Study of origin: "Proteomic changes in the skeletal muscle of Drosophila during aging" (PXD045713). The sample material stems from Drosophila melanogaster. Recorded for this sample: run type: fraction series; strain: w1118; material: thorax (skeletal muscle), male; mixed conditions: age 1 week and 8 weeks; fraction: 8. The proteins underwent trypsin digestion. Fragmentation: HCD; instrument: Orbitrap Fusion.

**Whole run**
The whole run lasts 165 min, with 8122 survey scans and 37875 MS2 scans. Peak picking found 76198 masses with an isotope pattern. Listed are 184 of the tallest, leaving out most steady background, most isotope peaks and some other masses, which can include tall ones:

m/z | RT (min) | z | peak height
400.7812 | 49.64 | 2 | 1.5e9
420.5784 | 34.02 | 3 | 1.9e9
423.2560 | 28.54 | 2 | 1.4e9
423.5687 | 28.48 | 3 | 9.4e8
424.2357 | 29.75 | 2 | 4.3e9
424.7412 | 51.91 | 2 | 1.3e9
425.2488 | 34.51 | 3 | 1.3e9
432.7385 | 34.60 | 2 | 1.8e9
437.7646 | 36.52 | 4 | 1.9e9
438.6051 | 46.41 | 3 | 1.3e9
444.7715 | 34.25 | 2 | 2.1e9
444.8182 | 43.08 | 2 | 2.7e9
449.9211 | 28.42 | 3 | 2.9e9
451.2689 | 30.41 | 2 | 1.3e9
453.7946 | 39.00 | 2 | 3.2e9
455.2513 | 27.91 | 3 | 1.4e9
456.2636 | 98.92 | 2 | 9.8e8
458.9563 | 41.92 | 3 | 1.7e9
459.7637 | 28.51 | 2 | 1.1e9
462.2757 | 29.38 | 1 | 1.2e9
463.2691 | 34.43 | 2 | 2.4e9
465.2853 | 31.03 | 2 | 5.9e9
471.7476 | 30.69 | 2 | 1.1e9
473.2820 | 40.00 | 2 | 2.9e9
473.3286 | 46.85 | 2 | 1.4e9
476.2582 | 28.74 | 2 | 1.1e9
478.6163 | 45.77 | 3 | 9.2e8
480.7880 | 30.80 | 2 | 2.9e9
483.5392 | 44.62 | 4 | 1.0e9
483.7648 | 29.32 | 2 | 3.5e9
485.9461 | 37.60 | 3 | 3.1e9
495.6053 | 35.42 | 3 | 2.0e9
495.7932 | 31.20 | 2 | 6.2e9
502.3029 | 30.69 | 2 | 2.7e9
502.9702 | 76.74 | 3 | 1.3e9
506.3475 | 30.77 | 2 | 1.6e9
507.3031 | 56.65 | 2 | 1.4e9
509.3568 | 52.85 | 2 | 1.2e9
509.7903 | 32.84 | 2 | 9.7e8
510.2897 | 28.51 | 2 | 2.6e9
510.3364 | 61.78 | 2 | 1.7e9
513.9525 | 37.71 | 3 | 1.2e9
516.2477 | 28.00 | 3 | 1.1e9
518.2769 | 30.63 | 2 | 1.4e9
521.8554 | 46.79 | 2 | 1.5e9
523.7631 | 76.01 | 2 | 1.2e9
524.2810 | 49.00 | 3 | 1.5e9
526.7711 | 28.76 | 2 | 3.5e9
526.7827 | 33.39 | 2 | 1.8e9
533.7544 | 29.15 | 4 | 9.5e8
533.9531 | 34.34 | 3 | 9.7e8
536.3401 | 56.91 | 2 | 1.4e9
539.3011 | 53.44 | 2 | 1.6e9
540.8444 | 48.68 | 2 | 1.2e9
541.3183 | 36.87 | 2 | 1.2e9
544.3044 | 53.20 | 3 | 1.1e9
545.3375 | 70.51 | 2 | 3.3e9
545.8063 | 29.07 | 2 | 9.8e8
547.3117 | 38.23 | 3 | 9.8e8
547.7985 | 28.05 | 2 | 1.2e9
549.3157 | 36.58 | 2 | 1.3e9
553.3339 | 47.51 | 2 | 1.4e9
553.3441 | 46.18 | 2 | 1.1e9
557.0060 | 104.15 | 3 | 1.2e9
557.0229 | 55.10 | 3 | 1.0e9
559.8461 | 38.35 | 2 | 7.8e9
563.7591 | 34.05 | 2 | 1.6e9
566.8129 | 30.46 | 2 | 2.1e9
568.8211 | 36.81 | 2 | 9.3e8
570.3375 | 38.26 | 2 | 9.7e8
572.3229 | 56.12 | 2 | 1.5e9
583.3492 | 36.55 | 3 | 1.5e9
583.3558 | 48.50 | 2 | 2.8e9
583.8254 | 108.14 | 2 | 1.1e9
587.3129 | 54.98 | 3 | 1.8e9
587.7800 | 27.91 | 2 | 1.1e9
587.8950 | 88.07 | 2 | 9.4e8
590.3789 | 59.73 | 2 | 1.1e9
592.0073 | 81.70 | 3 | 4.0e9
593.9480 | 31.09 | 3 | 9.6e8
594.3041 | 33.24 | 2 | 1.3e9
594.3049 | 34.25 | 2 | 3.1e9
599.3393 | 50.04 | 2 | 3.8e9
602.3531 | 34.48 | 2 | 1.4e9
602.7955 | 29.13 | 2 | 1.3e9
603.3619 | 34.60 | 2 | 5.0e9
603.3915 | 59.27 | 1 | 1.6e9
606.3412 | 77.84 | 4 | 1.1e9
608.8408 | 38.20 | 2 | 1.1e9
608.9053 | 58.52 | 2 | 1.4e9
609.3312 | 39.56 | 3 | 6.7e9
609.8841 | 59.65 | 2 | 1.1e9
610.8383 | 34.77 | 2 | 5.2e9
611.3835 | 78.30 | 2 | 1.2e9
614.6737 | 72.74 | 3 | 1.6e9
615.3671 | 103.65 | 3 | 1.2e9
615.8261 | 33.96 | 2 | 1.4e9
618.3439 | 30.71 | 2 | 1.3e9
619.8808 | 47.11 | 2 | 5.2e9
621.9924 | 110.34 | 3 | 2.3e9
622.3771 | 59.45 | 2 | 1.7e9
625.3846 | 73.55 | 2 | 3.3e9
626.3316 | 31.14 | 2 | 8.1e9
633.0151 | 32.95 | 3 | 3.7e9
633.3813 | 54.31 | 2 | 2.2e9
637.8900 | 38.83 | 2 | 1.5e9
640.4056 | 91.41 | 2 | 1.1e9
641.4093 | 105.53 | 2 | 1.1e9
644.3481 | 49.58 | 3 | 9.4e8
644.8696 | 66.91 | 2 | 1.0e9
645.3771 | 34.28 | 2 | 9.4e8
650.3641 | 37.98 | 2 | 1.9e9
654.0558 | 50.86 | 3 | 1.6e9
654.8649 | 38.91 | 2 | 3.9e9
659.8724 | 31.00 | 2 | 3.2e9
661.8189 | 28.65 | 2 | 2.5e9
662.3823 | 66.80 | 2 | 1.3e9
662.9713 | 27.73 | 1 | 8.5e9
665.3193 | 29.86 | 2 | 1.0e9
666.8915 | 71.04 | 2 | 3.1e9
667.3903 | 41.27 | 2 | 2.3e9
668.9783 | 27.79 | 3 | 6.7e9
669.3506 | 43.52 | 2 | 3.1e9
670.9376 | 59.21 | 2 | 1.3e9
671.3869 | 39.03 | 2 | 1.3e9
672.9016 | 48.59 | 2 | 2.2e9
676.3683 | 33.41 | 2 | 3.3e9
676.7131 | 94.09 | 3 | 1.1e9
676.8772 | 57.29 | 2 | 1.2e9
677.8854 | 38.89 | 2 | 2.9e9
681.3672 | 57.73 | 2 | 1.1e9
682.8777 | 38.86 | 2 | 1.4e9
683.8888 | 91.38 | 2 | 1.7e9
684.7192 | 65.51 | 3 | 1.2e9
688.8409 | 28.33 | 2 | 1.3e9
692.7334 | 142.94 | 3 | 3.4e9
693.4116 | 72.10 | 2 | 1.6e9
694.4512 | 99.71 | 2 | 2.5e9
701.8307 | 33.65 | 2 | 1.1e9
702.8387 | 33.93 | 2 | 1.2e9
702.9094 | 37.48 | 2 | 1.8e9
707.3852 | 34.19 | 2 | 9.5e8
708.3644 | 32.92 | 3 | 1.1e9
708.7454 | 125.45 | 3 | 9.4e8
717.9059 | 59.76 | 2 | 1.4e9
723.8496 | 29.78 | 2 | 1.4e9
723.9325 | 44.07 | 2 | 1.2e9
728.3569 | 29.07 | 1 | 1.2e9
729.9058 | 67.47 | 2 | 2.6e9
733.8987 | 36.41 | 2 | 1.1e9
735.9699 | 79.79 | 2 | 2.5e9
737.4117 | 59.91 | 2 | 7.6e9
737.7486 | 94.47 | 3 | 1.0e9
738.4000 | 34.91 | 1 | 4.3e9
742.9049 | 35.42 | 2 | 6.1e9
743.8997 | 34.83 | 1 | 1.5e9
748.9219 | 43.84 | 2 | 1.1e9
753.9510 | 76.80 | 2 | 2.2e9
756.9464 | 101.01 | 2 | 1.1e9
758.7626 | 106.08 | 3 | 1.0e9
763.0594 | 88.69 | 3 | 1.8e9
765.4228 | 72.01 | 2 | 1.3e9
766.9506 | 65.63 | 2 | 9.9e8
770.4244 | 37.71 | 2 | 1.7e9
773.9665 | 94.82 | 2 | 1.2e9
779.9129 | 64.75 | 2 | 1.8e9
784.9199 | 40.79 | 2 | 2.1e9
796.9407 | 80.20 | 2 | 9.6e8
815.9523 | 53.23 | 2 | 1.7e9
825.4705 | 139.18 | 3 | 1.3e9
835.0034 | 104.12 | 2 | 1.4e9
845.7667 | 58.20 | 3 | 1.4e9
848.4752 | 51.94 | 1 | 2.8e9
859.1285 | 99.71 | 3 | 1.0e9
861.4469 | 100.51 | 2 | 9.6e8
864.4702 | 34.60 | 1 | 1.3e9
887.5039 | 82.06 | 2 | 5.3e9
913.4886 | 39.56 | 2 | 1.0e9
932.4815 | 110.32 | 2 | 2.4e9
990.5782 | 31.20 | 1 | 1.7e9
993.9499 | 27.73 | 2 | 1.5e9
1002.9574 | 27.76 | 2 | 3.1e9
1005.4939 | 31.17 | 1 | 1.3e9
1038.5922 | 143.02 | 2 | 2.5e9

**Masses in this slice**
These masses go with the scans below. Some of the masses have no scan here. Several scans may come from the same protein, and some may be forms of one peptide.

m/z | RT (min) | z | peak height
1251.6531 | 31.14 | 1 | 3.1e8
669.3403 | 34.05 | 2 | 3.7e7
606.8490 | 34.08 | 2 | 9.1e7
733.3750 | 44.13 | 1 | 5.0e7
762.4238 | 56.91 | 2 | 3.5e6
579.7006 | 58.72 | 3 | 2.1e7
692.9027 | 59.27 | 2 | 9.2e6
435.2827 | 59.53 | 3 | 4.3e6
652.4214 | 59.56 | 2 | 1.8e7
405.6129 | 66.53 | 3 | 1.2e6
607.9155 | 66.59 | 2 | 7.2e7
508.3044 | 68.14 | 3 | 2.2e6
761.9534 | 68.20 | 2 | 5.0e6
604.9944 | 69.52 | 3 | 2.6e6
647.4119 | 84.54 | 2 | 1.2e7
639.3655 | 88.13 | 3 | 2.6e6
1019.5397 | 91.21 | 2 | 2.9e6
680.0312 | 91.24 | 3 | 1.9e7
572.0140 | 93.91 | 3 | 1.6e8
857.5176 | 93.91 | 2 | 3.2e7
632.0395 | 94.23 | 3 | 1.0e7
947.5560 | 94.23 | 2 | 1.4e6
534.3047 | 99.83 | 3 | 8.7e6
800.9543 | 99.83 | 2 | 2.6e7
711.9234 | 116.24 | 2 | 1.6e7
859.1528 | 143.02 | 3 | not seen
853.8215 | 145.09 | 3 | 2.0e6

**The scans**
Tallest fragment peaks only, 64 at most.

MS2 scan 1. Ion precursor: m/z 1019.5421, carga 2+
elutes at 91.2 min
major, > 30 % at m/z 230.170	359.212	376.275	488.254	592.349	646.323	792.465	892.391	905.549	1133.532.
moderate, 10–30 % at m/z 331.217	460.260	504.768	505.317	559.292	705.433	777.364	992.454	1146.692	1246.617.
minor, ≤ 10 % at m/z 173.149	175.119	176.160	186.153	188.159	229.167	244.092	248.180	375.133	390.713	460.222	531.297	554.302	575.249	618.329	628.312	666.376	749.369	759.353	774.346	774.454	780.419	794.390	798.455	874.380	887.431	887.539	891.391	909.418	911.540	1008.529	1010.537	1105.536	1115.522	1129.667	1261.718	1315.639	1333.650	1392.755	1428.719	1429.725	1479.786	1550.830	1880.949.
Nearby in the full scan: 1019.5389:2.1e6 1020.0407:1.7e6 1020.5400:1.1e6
Candidate sequences:
#1 (+229.16)-EEASMDQIISLSEK(+229.16) - 0.99
Protein: AT04450p (CG11891, Q8T4C5)
Annotated peaks:
- 230.170: cleaved tag
- 892.391: b6
- 792.465: y5
- 488.254: b2
- 376.275: y1
- 646.323: b4
- 592.349: y3
- 1133.532: b8
- 359.212: b1
- 905.549: y6
- 559.292: b3
- 705.433: y4
- 505.317: y2
- 1246.617: b9
- 460.260: a2
- 331.217: a1
- 777.364: b5
- 1146.692: y8
- 1105.536: a8
- 1315.639: b10-H2O
- 531.297: a3
- 618.329: a4
- 749.369: a5
- 1129.667: y8-NH3
- 1333.650: b10
- 1261.718: y9
- 244.092: int(DQ)
- 628.312: b4-H2O
- 1010.537: p-H2O++
- 874.380: b6-H2O
- 1429.725: b11-H2O isotope
- 1428.719: b11-H2O
- 759.353: b5-H2O
- 774.454: y5-H2O
- 1479.786: y11
- 1550.830: y12
- 1115.522: b8-H2O
- 375.133: int(MDQ)
- 887.539: y6-H2O
- 1392.755: y10

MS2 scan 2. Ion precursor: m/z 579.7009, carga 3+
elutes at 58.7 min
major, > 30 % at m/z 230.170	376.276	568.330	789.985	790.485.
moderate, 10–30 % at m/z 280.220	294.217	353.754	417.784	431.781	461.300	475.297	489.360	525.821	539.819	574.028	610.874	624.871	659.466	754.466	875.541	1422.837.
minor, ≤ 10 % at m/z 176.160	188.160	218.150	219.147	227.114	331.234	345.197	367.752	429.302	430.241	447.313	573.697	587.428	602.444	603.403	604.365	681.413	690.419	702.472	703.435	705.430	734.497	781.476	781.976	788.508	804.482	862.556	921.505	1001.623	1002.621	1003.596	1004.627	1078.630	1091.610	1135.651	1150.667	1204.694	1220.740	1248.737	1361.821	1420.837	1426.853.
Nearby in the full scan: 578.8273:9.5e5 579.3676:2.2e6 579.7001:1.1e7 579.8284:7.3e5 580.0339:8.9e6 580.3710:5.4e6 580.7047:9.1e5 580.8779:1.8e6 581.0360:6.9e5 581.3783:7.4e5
Candidate sequences:
#1 (+229.16)-K(+229.16)FQSEGLLK(+229.16) - 0.99
Protein: Tiggrin (Tig, Q9VMD9)
Annotated peaks:
- 230.170: cleaved tag
- 376.276: y1
- 568.330: b6++
- 659.466: y4
- 489.360: y2
- 624.871: b7++
- 539.819: b5++
- 431.781: b3++
- 875.541: y6
- 574.028: p-NH3+++
- 475.297: b4++
- 294.217: b1++
- 1150.667: y8
- 681.413: b8++
- 788.508: y5
- 367.752: b2++
- 587.428: b1
- 573.697: p-H2O+++
- 602.444: y3
- 1135.651: b6
- 1248.737: b7
- 1003.596: y7
- 1078.630: b5
- 1220.740: a7
- 862.556: b3
- 734.497: b2
- 1361.821: b8

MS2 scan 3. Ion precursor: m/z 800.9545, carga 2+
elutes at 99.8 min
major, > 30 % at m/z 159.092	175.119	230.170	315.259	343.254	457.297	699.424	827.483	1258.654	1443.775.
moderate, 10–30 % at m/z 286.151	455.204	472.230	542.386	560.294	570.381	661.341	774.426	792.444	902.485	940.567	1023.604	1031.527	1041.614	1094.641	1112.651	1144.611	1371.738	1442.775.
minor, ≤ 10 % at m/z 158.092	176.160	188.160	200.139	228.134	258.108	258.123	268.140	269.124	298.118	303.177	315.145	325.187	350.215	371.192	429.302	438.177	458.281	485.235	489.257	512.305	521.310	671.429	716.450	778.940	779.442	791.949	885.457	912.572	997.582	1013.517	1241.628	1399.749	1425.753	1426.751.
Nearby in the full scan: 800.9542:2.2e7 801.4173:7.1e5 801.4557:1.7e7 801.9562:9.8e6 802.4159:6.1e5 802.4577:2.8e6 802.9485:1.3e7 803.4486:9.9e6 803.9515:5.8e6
Candidate sequences:
#1 (+229.16)-LNIEQLTAWQR - 0.99
Protein: Tiggrin (Tig, Q9VMD9)
Annotated peaks:
- 230.170: cleaved tag
- 457.297: b2
- 827.483: b5
- 699.424: b4
- 175.119: y1
- 343.254: b1
- 315.259: a1
- 1258.654: y10
- 159.092: imm(W)
- 570.381: b3
- 902.485: y7
- 1031.527: y8
- 940.567: b6
- 1041.614: b7
- 542.386: a3
- 286.151: y2-NH3
- 1112.651: b8
- 1144.611: y9
- 661.341: y5
- 774.426: y6
- 792.444: p-NH3++
- 560.294: y4
- 1023.604: b7-H2O
- 472.230: y3-NH3
- 1094.641: b8-H2O
- 489.257: y3
- 1241.628: y10-NH3
- 429.302: a2
- 303.177: y2
- 315.145: int(WQ)
- 671.429: a4
- 228.134: int(NI)
- 158.092: y1-NH3
- 912.572: a6
- 200.139: int(NI-CO)
- 485.235: int(NIEQ)
- 791.949: p-H2O++
- 258.123: int(AW)
- 885.457: y7-NH3
- 258.108: int(EQ)
- 371.192: int(IEQ)
- 1013.517: y8-H2O

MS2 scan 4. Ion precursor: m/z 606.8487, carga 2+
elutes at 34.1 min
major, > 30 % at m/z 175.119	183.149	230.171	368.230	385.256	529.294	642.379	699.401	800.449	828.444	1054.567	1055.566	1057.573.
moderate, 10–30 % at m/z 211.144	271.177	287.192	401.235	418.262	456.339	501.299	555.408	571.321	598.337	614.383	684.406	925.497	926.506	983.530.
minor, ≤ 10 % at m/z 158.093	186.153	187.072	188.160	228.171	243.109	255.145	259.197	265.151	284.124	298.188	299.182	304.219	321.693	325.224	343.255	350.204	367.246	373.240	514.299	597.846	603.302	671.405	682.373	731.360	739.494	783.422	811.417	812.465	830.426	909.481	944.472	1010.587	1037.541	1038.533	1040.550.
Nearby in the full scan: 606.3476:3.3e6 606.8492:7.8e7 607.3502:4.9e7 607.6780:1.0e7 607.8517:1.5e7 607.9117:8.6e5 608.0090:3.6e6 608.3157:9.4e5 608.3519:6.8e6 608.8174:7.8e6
Candidate sequences:
#1 (+229.16)-GNQLGEPIR - 0.99
Protein: Fumarylacetoacetase (Faa, Q9VZI8)
Annotated peaks:
- 828.444: b6
- 385.256: y3
- 175.119: y1
- 529.294: b3
- 368.230: y3-NH3
- 800.449: a6
- 699.401: b5
- 230.171: cleaved tag
- 183.149: int(PI-CO)
- 642.379: b4
- 501.299: a3
- 401.235: b2
- 211.144: int(PI)
- 571.321: y5
- 271.177: y2-NH3
- 614.383: a4
- 598.337: p-NH3++
- 287.192: b1
- 684.406: y6
- 926.506: y8
- 925.497: b7
- 158.093: y1-NH3
- 373.240: a2
- 812.465: y7
- 811.417: b6-NH3
- 187.072: int(GE)
- 243.109: int(NQ)
- 259.197: a1
- 367.246: y3-H2O
- 909.481: y8-NH3
- 597.846: p-H2O++
- 682.373: b5-NH3
- 514.299: y4
- 284.124: int(GEP)
- 671.405: a5

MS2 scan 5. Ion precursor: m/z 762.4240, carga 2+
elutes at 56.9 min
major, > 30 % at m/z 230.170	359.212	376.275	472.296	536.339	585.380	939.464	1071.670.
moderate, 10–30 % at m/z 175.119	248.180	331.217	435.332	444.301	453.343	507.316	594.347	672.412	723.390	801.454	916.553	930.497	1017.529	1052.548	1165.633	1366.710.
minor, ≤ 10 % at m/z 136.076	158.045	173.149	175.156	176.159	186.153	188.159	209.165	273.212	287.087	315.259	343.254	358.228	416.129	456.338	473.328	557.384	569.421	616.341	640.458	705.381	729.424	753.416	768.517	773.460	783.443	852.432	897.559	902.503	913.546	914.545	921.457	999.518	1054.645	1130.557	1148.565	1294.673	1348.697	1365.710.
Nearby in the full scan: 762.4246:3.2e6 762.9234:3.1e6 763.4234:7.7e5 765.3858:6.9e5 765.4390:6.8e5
Candidate sequences:
#1 (+229.16)-ELISEESMK(+229.16) - 0.99
Protein: GH02014p (CG6356, Q8MSK7)
Annotated peaks:
- 230.170: cleaved tag
- 359.212: b1
- 472.296: b2
- 939.464: y6
- 376.275: y1
- 585.380: b3
- 594.347: y3
- 331.217: a1
- 930.497: b6
- 444.301: a2
- 1052.548: y7
- 801.454: b5
- 723.390: y4
- 672.412: b4
- 1017.529: b7
- 1165.633: y8
- 507.316: y2
- 852.432: y5
- 557.384: a3
- 902.503: a6
- 999.518: b7-H2O
- 753.416: p-H2O++
- 783.443: b5-H2O
- 1148.565: b8
- 773.460: a5
- 1130.557: b8-H2O
- 705.381: y4-H2O
- 921.457: y6-H2O

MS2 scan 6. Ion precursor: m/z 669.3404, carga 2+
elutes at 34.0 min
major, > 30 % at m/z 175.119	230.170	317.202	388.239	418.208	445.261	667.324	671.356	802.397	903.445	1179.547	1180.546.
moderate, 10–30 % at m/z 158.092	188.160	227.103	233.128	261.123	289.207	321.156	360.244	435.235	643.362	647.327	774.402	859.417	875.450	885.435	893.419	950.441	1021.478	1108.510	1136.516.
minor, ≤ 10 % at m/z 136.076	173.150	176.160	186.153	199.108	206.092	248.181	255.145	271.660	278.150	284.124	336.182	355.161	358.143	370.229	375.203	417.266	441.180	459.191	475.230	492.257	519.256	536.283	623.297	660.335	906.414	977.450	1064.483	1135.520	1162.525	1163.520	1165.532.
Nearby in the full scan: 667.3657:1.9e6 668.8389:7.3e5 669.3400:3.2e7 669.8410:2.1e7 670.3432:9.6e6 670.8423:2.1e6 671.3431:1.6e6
Candidate sequences:
#1 (+229.16)-SAGPEMTPYR - 0.99
Protein: Uncharacterized protein, isoform A (CT34848, Q9VZI4)
Annotated peaks:
- 671.356: b5
- 230.170: cleaved tag
- 418.208: y3-NH3
- 175.119: y1
- 802.397: b6
- 445.261: b3
- 317.202: b1
- 903.445: b7
- 667.324: y5
- 388.239: b2
- 435.235: y3
- 233.128: int(PY-CO)
- 950.441: y8
- 643.362: a5
- 1021.478: y9
- 321.156: y2-NH3
- 289.207: a1
- 360.244: a2
- 774.402: a6
- 893.419: y7
- 875.450: a7
- 261.123: int(PY)
- 885.435: b7-H2O
- 227.103: int(PE)
- 158.092: y1-NH3
- 536.283: y4
- 519.256: y4-NH3
- 660.335: p-H2O++
- 284.124: int(GPE)
- 136.076: imm(Y)
- 358.143: int(PEM)
- 199.108: int(TP)
- 417.266: a3
- 355.161: int(AGPE)
- 459.191: int(PEMT)
- 370.229: b2-H2O

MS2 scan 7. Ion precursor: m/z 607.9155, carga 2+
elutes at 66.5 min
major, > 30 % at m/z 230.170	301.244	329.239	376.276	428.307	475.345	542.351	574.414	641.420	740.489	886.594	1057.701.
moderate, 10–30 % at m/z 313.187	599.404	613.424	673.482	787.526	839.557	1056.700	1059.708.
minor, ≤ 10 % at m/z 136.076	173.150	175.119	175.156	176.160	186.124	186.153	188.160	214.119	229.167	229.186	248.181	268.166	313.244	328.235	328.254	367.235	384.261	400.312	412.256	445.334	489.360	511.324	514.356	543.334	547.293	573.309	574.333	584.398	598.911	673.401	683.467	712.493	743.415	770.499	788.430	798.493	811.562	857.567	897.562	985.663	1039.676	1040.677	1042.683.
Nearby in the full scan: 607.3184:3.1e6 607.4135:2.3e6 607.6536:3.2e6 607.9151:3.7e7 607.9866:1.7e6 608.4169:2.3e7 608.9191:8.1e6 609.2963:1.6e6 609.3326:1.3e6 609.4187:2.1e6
Candidate sequences:
#1 (+229.16)-VVNVVVK(+229.16) - 0.99
Protein: LD35843p (Dmel\CG8187, Q7K1W5)
Annotated peaks:
- 230.170: cleaved tag
- 329.239: b1
- 376.276: y1
- 542.351: b3
- 301.244: a1
- 475.345: y2
- 574.414: y3
- 641.420: b4
- 740.489: b5
- 886.594: y6
- 428.307: b2
- 787.526: y5
- 839.557: b6
- 673.482: y4
- 613.424: a4
- 313.187: int(VNV)
- 599.404: p-NH3++
- 214.119: int(VN)
- 400.312: a2
- 412.256: int(VNVV)
- 514.356: a3
- 712.493: a5
- 770.499: y5-NH3
- 598.911: p-H2O++
- 186.124: int(VN-CO)
- 811.562: a6

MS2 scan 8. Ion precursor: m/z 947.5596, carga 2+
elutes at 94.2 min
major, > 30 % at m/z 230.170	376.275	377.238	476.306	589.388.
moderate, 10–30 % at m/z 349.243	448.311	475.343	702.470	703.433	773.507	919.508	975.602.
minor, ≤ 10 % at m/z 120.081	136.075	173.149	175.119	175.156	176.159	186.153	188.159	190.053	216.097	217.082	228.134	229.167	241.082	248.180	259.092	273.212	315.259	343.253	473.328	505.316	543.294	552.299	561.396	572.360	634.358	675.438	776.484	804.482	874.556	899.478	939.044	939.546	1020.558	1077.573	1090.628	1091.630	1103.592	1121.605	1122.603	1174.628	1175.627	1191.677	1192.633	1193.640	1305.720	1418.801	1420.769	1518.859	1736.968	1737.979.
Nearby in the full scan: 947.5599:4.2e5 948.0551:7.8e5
Candidate sequences:
#1 (+229.16)-FVLNTDTTAINVK(+229.16) - 0.99
Protein: Trafficking protein particle complex subunit (Bet5, Q9VA95)
Annotated peaks:
- 230.170: cleaved tag
- 377.238: b1
- 376.275: y1
- 589.388: b3
- 476.306: b2
- 349.243: a1
- 919.508: b6
- 703.433: b4
- 448.311: a2
- 475.343: y2
- 702.470: y4
- 975.602: y7
- 773.507: y5
- 1305.720: b10
- 1193.640: b9 isotope
- 1122.603: b8 isotope
- 1020.558: b7
- 1192.633: b9
- 874.556: y6
- 804.482: b5
- 1121.605: b8
- 1091.630: y8 isotope
- 1418.801: y11
- 939.546: p-NH3++ isotope
- 1090.628: y8
- 1103.592: b8-H2O
- 561.396: a3
- 120.081: imm(F)
- 572.360: y3-NH3
- 1175.627: b9-H2O isotope
- 1191.677: y9
- 939.044: p-NH3++
- 228.134: int(LN)
- 1174.628: b9-H2O
- 675.438: a4
- 217.082: int(TD)
- 776.484: a5
- 216.097: int(NT)

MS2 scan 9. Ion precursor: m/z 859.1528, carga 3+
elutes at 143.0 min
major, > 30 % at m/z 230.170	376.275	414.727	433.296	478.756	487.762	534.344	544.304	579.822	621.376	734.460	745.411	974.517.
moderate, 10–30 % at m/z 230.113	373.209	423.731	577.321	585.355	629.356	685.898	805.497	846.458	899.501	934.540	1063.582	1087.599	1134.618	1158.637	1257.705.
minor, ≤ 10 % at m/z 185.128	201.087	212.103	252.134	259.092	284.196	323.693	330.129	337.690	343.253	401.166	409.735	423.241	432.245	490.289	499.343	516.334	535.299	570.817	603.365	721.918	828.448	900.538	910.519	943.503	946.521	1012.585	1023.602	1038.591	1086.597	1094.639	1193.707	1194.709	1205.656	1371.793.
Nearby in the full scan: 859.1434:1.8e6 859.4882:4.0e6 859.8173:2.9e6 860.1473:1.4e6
Candidate sequences:
#1 (+229.16)-LM(+15.99)SPATQLAVLAAEEALSTGK(+229.16) - 0.99
Protein: beta-ketoacyl-[acyl-carrier-protein] synthase I (CG12170, Q8IGI4)
Annotated peaks:
- 621.376: y4
- 433.296: y2
- 974.517: b7
- 534.344: y3
- 745.411: b5
- 734.460: y5
- 230.170: cleaved tag
- 376.275: y1
- 577.321: b3
- 1158.637: b9
- 805.497: y6
- 846.458: b6
- 934.540: y7
- 1087.599: b8
- 1257.705: b10
- 373.209: int(ALST)
- 1134.618: y9
- 1063.582: y8
- 230.113: int(TQ)
- 330.129: int(AEE)
- 1094.639: b9-CH4SO
- 201.087: int(AE)
- 828.448: b6-H2O
- 185.128: int(LA)
- 490.289: b2
- 603.365: y4-H2O
- 1205.656: y10
- 910.519: b7-CH4SO
- 212.103: int(TQ-H2O)
- 284.196: int(LAV)
- 259.092: int(EE)
- 1194.709: b10-CH4SO isotope
- 1193.707: b10-CH4SO
- 1023.602: b8-CH4SO
- 401.166: int(AAEE)
- 946.521: a7
- 516.334: y3-H2O
- 343.253: b1

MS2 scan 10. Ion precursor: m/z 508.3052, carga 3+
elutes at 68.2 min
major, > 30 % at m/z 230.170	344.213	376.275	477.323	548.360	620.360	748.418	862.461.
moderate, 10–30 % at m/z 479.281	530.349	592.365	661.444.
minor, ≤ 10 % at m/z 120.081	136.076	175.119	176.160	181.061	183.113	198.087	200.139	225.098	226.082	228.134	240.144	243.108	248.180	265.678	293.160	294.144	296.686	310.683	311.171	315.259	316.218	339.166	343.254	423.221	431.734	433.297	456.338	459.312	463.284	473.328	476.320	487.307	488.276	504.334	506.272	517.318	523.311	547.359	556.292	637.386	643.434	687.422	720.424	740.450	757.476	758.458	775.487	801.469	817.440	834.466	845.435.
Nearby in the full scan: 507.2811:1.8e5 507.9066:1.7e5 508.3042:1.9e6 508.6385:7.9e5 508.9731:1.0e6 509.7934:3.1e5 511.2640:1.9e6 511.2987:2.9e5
Candidate sequences:
#1 (+229.16)-NYLQNLATK(+229.16) - 0.99
Protein: Tiggrin (Tig, Q9VMD9)
Annotated peaks:
- 548.360: y3
- 477.323: y2
- 620.360: b3
- 748.418: b4
- 862.461: b5
- 376.275: y1
- 344.213: b1
- 230.170: cleaved tag
- 479.281: a2
- 530.349: y3-H2O
- 592.365: a3
- 661.444: y4
- 459.312: y2-H2O
- 775.487: y5
- 136.076: imm(Y)
- 834.466: a5
- 720.424: a4
- 200.139: int(NL-CO)
- 845.435: b5-NH3
- 243.108: int(QN)
- 316.218: a1
- 228.134: int(NL)
- 643.434: y4-H2O
- 758.458: y5-NH3
- 757.476: y5-H2O
- 265.678: y3-H2O++

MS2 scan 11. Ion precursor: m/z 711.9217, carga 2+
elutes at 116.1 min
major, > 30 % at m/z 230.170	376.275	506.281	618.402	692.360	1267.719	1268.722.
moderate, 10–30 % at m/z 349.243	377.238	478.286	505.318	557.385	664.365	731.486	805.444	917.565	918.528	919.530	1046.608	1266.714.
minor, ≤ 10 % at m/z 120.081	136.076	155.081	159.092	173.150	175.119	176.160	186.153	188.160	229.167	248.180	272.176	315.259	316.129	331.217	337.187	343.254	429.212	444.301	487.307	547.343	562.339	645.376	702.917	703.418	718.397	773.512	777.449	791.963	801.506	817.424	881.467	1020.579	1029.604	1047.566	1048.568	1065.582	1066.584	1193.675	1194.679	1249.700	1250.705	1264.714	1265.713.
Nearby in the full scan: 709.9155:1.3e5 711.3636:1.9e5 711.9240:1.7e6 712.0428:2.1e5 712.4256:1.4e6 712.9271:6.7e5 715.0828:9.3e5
Candidate sequences:
#1 (+229.16)-FEWILEK(+229.16) - 0.99
Protein: Small ribosomal subunit protein uS15m (bonsai, Q8WTC1)
Annotated peaks:
- 230.170: cleaved tag
- 506.281: b2
- 692.360: b3
- 376.275: y1
- 618.402: y3
- 505.318: y2
- 805.444: b4
- 377.238: b1
- 731.486: y4
- 349.243: a1
- 917.565: y5
- 478.286: a2
- 664.365: a3
- 918.528: b5
- 1046.608: y6
- 777.449: a4
- 1047.566: b6
- 159.092: imm(W)
- 120.081: imm(F)
- 487.307: y2-H2O
- 703.418: p-H2O++ isotope
- 316.129: int(EW)
- 702.917: p-H2O++
- 429.212: int(EWI)

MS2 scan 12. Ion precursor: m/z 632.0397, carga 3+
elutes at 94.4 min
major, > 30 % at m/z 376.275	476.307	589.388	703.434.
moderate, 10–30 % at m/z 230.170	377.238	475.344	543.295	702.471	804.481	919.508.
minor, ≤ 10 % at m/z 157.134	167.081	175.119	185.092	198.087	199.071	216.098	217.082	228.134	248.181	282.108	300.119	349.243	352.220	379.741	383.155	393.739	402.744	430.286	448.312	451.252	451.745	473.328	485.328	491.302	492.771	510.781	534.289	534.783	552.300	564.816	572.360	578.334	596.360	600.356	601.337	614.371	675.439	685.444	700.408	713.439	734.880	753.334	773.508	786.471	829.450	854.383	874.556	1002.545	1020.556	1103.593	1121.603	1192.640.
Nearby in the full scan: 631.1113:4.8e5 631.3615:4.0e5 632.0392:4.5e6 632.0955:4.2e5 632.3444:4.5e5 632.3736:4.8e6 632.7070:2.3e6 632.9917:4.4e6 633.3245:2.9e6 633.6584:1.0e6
Same neutral mass as scan 8, in a different charge state and at about the same time. Recurring here: that scan's b7, b8, b9, y1, y2, y4, y5 and y6.
Candidate sequences:
#1 (+229.16)-FVLNTDTTAINVK(+229.16) - 0.99
Protein: Trafficking protein particle complex subunit (Bet5, Q9VA95)
Annotated peaks:
- 589.388: b3
- 376.275: y1
- 703.434: b4
- 476.307: b2
- 919.508: b6
- 475.344: y2
- 230.170: cleaved tag
- 702.471: y4
- 377.238: b1
- 804.481: b5
- 773.508: y5
- 572.360: y3-NH3
- 1002.545: b7-H2O
- 1103.593: b8-H2O
- 217.082: int(TD)
- 1020.556: b7
- 685.444: y4-NH3
- 228.134: int(LN)
- 1121.603: b8
- 1192.640: b9
- 198.087: int(NT-H2O)
- 874.556: y6
- 448.312: a2
- 199.071: int(TD-H2O)
- 675.439: a4
- 786.471: b5-H2O
- 216.098: int(NT)
- 349.243: a1

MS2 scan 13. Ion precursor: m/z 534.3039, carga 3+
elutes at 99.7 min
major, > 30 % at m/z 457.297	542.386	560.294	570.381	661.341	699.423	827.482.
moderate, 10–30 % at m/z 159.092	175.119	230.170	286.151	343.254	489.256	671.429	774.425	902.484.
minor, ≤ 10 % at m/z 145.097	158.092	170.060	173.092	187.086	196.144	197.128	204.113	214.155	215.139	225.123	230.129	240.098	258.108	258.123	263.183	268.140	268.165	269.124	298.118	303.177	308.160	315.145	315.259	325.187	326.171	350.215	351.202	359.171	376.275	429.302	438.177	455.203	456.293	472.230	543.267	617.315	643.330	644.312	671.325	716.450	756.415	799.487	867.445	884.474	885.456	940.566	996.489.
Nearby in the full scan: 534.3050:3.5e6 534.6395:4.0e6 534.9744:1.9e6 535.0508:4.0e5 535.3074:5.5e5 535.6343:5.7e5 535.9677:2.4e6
Same neutral mass as scan 3, at another charge and at about the same time. Recurring here: that scan's b6, y1, y2, y3, y4, y5, y6 and y7.
Candidate sequences:
#1 (+229.16)-LNIEQLTAWQR - 0.99
Protein: Tiggrin (Tig, Q9VMD9)
Annotated peaks:
- 457.297: b2
- 570.381: b3
- 661.341: y5
- 699.423: b4
- 827.482: b5
- 560.294: y4
- 542.386: a3
- 489.256: y3
- 774.425: y6
- 343.254: b1
- 175.119: y1
- 902.484: y7
- 159.092: imm(W)
- 286.151: y2-NH3
- 230.170: cleaved tag
- 671.429: a4
- 799.487: a5
- 303.177: y2
- 429.302: a2
- 472.230: y3-NH3
- 885.456: y7-NH3
- 315.259: a1
- 315.145: int(WQ)
- 197.128: int(LT-H2O)
- 240.098: int(EQ-H2O)
- 756.415: y6-H2O
- 884.474: y7-H2O
- 145.097: int(TA-CO)
- 258.123: int(AW)
- 158.092: y1-NH3
- 644.312: y5-NH3
- 940.566: b6
- 543.267: y4-NH3
- 643.330: y5-H2O
- 359.171: int(TAW)
- 173.092: int(TA)
- 215.139: int(LT)
- 230.129: int(AW-CO)
- 258.108: int(EQ)

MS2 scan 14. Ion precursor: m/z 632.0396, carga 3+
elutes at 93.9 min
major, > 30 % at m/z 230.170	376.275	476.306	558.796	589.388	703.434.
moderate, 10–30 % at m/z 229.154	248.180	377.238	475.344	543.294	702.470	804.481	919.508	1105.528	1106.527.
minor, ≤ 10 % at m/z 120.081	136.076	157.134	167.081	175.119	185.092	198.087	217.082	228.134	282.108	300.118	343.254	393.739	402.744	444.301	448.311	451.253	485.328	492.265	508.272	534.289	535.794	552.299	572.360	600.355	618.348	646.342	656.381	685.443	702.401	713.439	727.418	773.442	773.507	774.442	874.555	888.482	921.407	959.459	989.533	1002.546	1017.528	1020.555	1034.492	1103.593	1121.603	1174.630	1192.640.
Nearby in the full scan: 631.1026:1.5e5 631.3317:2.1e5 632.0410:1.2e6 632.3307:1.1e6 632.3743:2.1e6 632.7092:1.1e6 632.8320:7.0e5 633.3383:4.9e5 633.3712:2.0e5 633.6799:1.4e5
Same precursor as scan 12 and at about the same time. Shared peaks include scan 12's b7, b8, b9, y1, y2, y4, y5 and y6.
Candidate sequences:
#1 (+229.16)-FVLNTDTTAINVK(+229.16) - 0.99
Protein: Trafficking protein particle complex subunit (Bet5, Q9VA95)
Annotated peaks:
- 589.388: b3
- 376.275: y1
- 703.434: b4
- 230.170: cleaved tag
- 476.306: b2
- 919.508: b6
- 475.344: y2
- 702.470: y4
- 377.238: b1
- 804.481: b5
- 773.507: y5
- 572.360: y3-NH3
- 1002.546: b7-H2O
- 1103.593: b8-H2O
- 120.081: imm(F)
- 217.082: int(TD)
- 1020.555: b7
- 685.443: y4-NH3
- 228.134: int(LN)
- 1121.603: b8
- 1192.640: b9
- 448.311: a2
- 874.555: y6
- 1174.630: b9-H2O

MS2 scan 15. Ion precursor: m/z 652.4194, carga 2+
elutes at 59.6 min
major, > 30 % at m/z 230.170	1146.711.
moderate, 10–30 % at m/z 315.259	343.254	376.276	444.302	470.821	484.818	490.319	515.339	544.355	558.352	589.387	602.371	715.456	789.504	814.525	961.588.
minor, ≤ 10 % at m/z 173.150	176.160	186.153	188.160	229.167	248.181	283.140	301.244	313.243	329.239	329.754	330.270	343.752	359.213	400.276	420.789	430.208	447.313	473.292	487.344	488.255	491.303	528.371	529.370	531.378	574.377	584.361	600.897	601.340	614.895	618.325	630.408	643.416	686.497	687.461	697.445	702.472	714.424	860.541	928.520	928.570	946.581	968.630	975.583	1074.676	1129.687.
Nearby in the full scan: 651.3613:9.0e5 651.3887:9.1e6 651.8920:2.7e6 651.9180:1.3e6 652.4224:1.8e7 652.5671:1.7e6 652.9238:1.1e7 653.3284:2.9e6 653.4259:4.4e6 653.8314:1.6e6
Candidate sequences:
#1 (+229.16)-ITASIVNK(+229.16) - 0.99
Protein: Serpin 38F, isoform A (Spn38F, Q9VII7)
Annotated peaks:
- 230.170: cleaved tag
- 376.276: y1
- 961.588: y7
- 602.371: b4
- 343.254: b1
- 490.319: y2
- 315.259: a1
- 589.387: y3
- 715.456: b5
- 444.302: b2
- 814.525: b6
- 789.504: y5
- 515.339: b3
- 860.541: y6
- 702.472: y4
- 697.445: b5-H2O
- 687.461: a5
- 928.570: b7
- 584.361: b4-H2O
- 487.344: a3
- 643.416: p-H2O++
- 473.292: y2-NH3
- 574.377: a4

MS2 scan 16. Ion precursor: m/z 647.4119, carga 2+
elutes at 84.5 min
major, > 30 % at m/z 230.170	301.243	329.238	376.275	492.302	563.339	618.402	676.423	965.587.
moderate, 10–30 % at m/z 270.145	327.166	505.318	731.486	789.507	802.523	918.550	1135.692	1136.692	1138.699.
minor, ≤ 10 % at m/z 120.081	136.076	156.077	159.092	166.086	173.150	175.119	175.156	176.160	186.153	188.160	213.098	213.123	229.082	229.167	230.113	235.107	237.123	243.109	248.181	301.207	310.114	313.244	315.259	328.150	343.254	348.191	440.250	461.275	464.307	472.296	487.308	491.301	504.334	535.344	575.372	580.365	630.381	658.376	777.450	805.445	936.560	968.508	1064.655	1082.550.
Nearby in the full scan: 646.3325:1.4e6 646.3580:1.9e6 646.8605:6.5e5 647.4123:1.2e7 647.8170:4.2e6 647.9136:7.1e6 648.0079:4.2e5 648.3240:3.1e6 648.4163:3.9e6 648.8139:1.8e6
Candidate sequences:
#1 (+229.16)-VYALLEK(+229.16) - 0.75
#2 (+229.16)-VYAILEK(+229.16) - 0.20
I/L variants: identical fragment masses.
Protein: FAM172 family protein homolog CG10038 (CG10038, Q95RN0) (or a close relative)
Annotated peaks, assuming the first:
- 230.170: cleaved tag
- 563.339: b3
- 329.238: b1
- 376.275: y1
- 676.423: b4
- 618.402: y3
- 301.243: a1
- 965.587: y6
- 492.302: b2
- 505.318: y2
- 802.523: y5
- 731.486: y4
- 789.507: b5
- 918.550: b6
- 535.344: a3
- 464.307: a2
- 136.076: imm(Y)
- 235.107: int(YA)
- 348.191: int(YAL)
- 487.308: y2-H2O
- 461.275: int(YALL)

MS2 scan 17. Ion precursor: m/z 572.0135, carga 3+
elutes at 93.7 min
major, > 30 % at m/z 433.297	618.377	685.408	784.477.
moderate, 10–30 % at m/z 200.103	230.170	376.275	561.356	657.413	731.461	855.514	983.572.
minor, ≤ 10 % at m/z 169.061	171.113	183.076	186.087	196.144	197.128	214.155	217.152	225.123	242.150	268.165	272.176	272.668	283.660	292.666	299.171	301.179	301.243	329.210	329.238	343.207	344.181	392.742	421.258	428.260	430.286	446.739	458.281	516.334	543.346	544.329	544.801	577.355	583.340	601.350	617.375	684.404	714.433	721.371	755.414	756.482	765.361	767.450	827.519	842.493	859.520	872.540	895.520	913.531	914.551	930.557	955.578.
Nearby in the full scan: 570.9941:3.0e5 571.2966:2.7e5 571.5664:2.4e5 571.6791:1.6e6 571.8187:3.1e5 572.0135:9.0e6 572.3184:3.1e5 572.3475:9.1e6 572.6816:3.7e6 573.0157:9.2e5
Candidate sequences:
#1 (+229.16)-VENLVAQLGQGK(+229.16) - 0.99
Protein: Odorant-binding protein 44a, isoform A (Obp44a, Q7K084)
Annotated peaks:
- 685.408: b4
- 618.377: y4
- 433.297: y2
- 784.477: b5
- 855.514: b6
- 731.461: y5
- 657.413: a4
- 983.572: b7
- 561.356: y3
- 230.170: cleaved tag
- 376.275: y1
- 200.103: int(AQ)
- 544.329: a3
- 601.350: y4-NH3
- 458.281: b2
- 930.557: y7
- 329.238: b1
- 756.482: a5
- 859.520: y6
- 842.493: y6-NH3
- 299.171: int(VAQ)
- 272.668: y3-NH3++
- 955.578: a7
- 171.113: int(VA)
- 186.087: int(GQ)
- 301.243: a1
- 214.155: int(QL-CO)
- 430.286: a2
- 301.179: y4-NH3++
- 543.346: y3-H2O
- 714.433: y5-NH3
- 827.519: a6
- 242.150: int(QL)
- 767.450: b5-NH3
- 217.152: y2++
- 913.531: y7-NH3

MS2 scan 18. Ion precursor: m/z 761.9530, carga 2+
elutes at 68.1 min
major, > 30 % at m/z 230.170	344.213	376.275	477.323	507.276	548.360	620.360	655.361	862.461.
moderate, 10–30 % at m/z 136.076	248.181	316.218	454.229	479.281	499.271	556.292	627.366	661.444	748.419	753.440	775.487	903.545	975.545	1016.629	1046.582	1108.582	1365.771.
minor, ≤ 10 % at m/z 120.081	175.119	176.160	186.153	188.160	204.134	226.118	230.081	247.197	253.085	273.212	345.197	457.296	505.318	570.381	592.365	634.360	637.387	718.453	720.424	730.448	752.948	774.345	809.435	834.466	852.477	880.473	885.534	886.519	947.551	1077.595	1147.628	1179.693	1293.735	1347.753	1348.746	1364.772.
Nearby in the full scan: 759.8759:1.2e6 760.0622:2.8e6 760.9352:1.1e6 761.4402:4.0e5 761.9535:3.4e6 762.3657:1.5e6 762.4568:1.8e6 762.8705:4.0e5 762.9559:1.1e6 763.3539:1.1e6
Same neutral mass as scan 10, at another charge and at about the same time. Shared peaks include scan 10's b3, b4, b5, y1, y2, y3, y4 and y5.
Candidate sequences:
#1 (+229.16)-NYLQNLATK(+229.16) - 0.99
Protein: Tiggrin (Tig, Q9VMD9)
Annotated peaks:
- 230.170: cleaved tag
- 344.213: b1
- 376.275: y1
- 507.276: b2
- 620.360: b3
- 862.461: b5
- 548.360: y3
- 477.323: y2
- 479.281: a2
- 748.419: b4
- 775.487: y5
- 975.545: b6
- 753.440: p-NH3++
- 903.545: y6
- 661.444: y4
- 1046.582: b7
- 136.076: imm(Y)
- 1016.629: y7
- 316.218: a1
- 886.519: y6-NH3
- 1179.693: y8
- 592.365: a3
- 947.551: a6
- 834.466: a5
- 720.424: a4
- 1147.628: b8
- 752.948: p-H2O++
- 885.534: y6-H2O

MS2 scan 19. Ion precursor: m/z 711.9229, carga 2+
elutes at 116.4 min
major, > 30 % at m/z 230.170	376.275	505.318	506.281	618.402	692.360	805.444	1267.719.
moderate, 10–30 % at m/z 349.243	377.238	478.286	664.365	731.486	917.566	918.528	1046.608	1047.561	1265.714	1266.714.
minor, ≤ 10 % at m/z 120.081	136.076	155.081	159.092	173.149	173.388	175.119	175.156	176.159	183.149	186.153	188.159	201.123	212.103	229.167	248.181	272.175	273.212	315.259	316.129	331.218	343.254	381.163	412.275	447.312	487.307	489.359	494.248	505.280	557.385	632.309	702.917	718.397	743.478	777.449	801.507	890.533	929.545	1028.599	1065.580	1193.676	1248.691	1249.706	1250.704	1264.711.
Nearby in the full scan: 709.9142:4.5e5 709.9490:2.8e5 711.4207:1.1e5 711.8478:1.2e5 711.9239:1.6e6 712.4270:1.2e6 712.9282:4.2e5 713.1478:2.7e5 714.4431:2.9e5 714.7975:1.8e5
Same precursor as scan 11 and at about the same time. Recurring here: scan 11's b5, b6, y1, y2, y3, y4, y5 and y6.
Candidate sequences:
#1 (+229.16)-FEWILEK(+229.16) - 0.99
Protein: Small ribosomal subunit protein uS15m (bonsai, Q8WTC1)
Annotated peaks:
- 230.170: cleaved tag
- 506.281: b2
- 692.360: b3
- 376.275: y1
- 618.402: y3
- 805.444: b4
- 505.318: y2
- 377.238: b1
- 917.566: y5
- 731.486: y4
- 918.528: b5
- 349.243: a1
- 478.286: a2
- 1046.608: y6
- 664.365: a3
- 1047.561: b6
- 777.449: a4
- 120.081: imm(F)
- 159.092: imm(W)
- 316.129: int(EW)
- 702.917: p-H2O++
- 487.307: y2-H2O
- 1028.599: y6-H2O
- 890.533: a5

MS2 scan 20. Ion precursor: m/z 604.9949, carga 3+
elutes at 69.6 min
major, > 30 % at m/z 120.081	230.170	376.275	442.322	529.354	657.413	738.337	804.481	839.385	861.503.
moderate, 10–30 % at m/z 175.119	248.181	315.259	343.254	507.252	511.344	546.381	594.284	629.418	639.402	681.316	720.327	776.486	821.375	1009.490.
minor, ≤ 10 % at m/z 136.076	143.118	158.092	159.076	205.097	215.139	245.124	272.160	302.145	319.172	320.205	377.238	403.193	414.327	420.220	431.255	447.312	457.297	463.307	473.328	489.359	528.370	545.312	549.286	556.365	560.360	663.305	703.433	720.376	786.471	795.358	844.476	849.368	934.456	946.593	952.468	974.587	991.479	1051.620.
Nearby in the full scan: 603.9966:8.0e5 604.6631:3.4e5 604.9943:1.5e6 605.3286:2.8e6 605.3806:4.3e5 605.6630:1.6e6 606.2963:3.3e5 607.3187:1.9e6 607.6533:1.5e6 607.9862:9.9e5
Candidate sequences:
#1 (+229.16)-LVSQFGLTGSSSTGSR - 0.99
Protein: Autophagy-related protein 13 homolog (Atg13, Q9VHR6)
Annotated peaks:
- 657.413: b4
- 861.503: b6
- 738.337: y8
- 839.385: y9
- 120.081: imm(F)
- 230.170: cleaved tag
- 442.322: b2
- 804.481: b5
- 529.354: b3
- 343.254: b1
- 681.316: y7
- 594.284: y6
- 507.252: y5
- 629.418: a4
- 639.402: b4-H2O
- 175.119: y1
- 511.344: b3-H2O
- 1009.490: y11
- 720.327: y8-H2O
- 821.375: y9-H2O
- 776.486: a5
- 315.259: a1
- 420.220: y4
- 991.479: y11-H2O
- 974.587: b7
- 952.468: y10
- 319.172: y3
- 272.160: int(GLT)
- 159.076: int(TG)
- 215.139: int(LT)
- 946.593: a7
- 844.476: b6-NH3
- 158.092: y1-NH3
- 302.145: y3-NH3
- 414.327: a2
- 786.471: b5-H2O
- 934.456: y10-H2O
- 403.193: y4-NH3
- 245.124: y2-NH3
- 663.305: y7-H2O
- 205.097: int(FG)

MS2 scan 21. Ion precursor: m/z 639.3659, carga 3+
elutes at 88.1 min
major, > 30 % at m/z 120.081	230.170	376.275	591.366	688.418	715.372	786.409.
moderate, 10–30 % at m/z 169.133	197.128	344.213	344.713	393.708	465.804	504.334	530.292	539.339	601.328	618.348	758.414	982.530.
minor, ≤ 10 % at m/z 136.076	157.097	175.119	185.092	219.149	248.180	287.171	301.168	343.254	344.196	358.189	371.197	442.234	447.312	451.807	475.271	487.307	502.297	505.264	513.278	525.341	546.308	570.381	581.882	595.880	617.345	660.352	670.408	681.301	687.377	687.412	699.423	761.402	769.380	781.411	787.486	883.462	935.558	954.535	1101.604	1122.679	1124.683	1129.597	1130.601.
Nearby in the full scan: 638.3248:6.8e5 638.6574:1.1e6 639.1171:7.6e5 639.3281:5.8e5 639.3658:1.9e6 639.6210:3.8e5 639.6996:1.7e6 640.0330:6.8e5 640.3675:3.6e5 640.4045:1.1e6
Candidate sequences:
#1 (+229.16)-NWANAPVFVPSQK(+229.16) - 0.99
Protein: RING-type E3 ubiquitin transferase (Mkrn1, Q9VP20)
Annotated peaks:
- 688.418: y4
- 786.409: b5
- 715.372: b4
- 230.170: cleaved tag
- 376.275: y1
- 591.366: y3
- 120.081: imm(F)
- 982.530: b7
- 504.334: y2
- 601.328: b3
- 169.133: int(PV-CO)
- 344.713: y4++
- 530.292: b2
- 197.128: int(PV)
- 758.414: a5
- 344.213: b1
- 1130.601: b8 isotope
- 954.535: a7
- 1129.597: b8
- 487.307: y2-NH3
- 883.462: b6
- 344.196: int(PVF)
- 787.486: y5
- 502.297: a2
- 157.097: int(PS-CO)
- 185.092: int(PS)
- 670.408: y4-H2O
- 687.377: a4
- 1101.604: a8
- 769.380: b5-NH3

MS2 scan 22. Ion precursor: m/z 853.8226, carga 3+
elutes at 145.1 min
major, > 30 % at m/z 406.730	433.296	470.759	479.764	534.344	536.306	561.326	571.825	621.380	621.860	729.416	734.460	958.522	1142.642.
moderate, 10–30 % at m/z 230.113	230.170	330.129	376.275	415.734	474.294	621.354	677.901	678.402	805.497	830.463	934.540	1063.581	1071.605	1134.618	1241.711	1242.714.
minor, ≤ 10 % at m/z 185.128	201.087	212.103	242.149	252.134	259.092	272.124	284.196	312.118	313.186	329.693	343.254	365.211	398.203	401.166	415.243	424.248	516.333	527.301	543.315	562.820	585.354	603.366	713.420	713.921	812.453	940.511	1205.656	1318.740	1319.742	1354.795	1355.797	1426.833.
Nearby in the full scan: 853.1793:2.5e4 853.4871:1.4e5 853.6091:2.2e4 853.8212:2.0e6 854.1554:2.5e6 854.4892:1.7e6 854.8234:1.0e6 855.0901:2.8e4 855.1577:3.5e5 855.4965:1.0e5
Against scan 9, the neutral mass is about 15.99 Da lighter. Shared peaks include scan 9's y3, y4, y5, y6, y7, y8, y9 and y10. Shifted by that mass: scan 9's b2 to 474.294, b3 to 561.326, b5 to 729.416, b6 to 830.463, b7 to 958.522.
Candidate sequences:
#1 (+229.16)-LMSPATQLAVLAAEEALSTGK(+229.16) - 0.99
Protein: beta-ketoacyl-[acyl-carrier-protein] synthase I (CG12170, Q8IGI4)
Annotated peaks:
- 433.296: y2
- 621.380: y4
- 534.344: y3
- 958.522: b7
- 734.460: y5
- 729.416: b5
- 561.326: b3
- 1142.642: b9
- 805.497: y6
- 230.170: cleaved tag
- 376.275: y1
- 830.463: b6
- 1242.714: b10 isotope
- 1241.711: b10
- 1071.605: b8
- 934.540: y7
- 1134.618: y9
- 1063.581: y8
- 474.294: b2
- 230.113: int(TQ)
- 330.129: int(AEE)
- 201.087: int(AE)
- 812.453: b6-H2O
- 1205.656: y10
- 1355.797: b11 isotope
- 212.103: int(TQ-H2O)
- 1354.795: b11
- 185.128: int(LA)
- 284.196: int(LAV)
- 401.166: int(AAEE)
- 398.203: int(PATQ)
- 343.254: b1
- 543.315: b3-H2O
- 603.366: y4-H2O
- 940.511: b7-H2O
- 259.092: int(EE)
- 312.118: int(AEE-H2O)
- 313.186: int(QLA)
- 1319.742: y11 isotope
- 242.149: int(QL)
- 272.124: int(AAE)
- 516.333: y3-H2O
- 1318.740: y11

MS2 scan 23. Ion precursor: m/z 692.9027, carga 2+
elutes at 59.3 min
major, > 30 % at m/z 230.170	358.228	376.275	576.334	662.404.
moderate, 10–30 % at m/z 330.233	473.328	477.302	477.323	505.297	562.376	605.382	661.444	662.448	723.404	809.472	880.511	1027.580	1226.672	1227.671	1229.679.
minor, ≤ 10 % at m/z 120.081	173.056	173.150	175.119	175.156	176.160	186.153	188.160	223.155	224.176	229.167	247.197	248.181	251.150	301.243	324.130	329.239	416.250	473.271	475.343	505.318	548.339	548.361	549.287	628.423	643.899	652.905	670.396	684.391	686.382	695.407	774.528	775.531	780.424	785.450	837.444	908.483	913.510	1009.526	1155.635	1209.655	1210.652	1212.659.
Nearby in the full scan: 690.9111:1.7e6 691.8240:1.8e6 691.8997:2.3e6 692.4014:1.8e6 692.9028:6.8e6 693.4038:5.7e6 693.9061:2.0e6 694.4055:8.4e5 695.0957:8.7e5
Candidate sequences:
#1 (+229.16)-QFAFGGATK(+229.16) - 0.99
Protein: Meduse (mdu, Q9VYM2)
Annotated peaks:
- 230.170: cleaved tag
- 358.228: b1
- 376.275: y1
- 576.334: b3
- 662.404: y5
- 505.297: b2
- 809.472: y6
- 330.233: a1
- 1027.580: y8
- 880.511: y7
- 477.323: y2
- 723.404: b4
- 605.382: y4
- 477.302: a2
- 837.444: b6
- 908.483: b7
- 780.424: b5
- 548.339: a3
- 695.407: a4
- 548.361: y3
- 684.391: p-NH3++
- 1009.526: b8
- 120.081: imm(F)

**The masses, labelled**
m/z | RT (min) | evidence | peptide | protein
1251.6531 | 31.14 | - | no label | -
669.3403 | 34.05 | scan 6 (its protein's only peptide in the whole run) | (+229.16)-SAGPEMTPYR | Uncharacterized protein, isoform A (Q9VZI4) (rests on one peptide)
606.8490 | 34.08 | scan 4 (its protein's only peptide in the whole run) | (+229.16)-GNQLGEPIR | Faa (rests on one peptide)
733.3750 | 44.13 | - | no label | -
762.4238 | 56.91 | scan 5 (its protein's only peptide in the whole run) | (+229.16)-ELISEESMK(+229.16) | GH02014p (Q8MSK7) (rests on one peptide)
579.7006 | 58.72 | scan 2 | (+229.16)-K(+229.16)FQSEGLLK(+229.16) | Tig
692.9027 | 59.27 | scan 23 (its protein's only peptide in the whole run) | (+229.16)-QFAFGGATK(+229.16) | mdu (rests on one peptide)
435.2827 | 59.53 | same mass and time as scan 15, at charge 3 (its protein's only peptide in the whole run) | (+229.16)-ITASIVNK(+229.16) | Spn38F (rests on one peptide)
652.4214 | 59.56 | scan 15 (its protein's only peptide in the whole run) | (+229.16)-ITASIVNK(+229.16) | Spn38F (rests on one peptide)
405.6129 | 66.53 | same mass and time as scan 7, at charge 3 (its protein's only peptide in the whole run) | (+229.16)-VVNVVVK(+229.16) | LD35843p (Q7K1W5) (rests on one peptide)
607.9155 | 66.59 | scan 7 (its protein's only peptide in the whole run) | (+229.16)-VVNVVVK(+229.16) | LD35843p (Q7K1W5) (rests on one peptide)
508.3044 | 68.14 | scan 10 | (+229.16)-NYLQNLATK(+229.16) | Tig
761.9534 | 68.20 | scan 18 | (+229.16)-NYLQNLATK(+229.16) | Tig
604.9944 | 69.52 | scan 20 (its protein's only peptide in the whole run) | (+229.16)-LVSQFGLTGSSSTGSR | Atg13 (rests on one peptide)
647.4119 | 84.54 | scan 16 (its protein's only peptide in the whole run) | (+229.16)-VYALLEK(+229.16) (I or L uncertain) | CG10038 (or a close relative) (rests on one peptide)
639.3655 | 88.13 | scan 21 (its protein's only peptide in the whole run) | (+229.16)-NWANAPVFVPSQK(+229.16) | Mkrn1 (rests on one peptide)
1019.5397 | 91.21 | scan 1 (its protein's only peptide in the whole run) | (+229.16)-EEASMDQIISLSEK(+229.16) | AT04450p (Q8T4C5) (rests on one peptide)
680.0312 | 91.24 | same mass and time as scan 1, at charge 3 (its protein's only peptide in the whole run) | (+229.16)-EEASMDQIISLSEK(+229.16) | AT04450p (Q8T4C5) (rests on one peptide)
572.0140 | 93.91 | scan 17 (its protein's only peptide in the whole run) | (+229.16)-VENLVAQLGQGK(+229.16) | Obp44a (rests on one peptide)
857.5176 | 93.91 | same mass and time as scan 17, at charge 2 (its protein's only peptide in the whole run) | (+229.16)-VENLVAQLGQGK(+229.16) | Obp44a (rests on one peptide)
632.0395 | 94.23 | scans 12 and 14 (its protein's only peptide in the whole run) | (+229.16)-FVLNTDTTAINVK(+229.16) | Bet5 (rests on one peptide)
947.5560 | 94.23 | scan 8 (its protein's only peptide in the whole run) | (+229.16)-FVLNTDTTAINVK(+229.16) | Bet5 (rests on one peptide)
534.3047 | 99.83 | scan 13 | (+229.16)-LNIEQLTAWQR | Tig
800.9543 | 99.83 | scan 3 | (+229.16)-LNIEQLTAWQR | Tig
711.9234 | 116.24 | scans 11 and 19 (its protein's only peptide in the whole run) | (+229.16)-FEWILEK(+229.16) | bonsai (rests on one peptide)
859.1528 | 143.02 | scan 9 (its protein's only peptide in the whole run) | (+229.16)-LM(+15.99)SPATQLAVLAAEEALSTGK(+229.16) | beta-ketoacyl-[acyl-carrier-protein] synthase I (Q8IGI4) (rests on one peptide)
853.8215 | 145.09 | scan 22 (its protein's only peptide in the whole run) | (+229.16)-LMSPATQLAVLAAEEALSTGK(+229.16) | beta-ketoacyl-[acyl-carrier-protein] synthase I (Q8IGI4) (rests on one peptide)

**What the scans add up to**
- Scans 2, 3, 10, 13 and 18: 3 peptides of Tiggrin (Tig, Q9VMD9). These scans cover residues 595-603, 694-702 and 1138-1148 of its 2188 residues.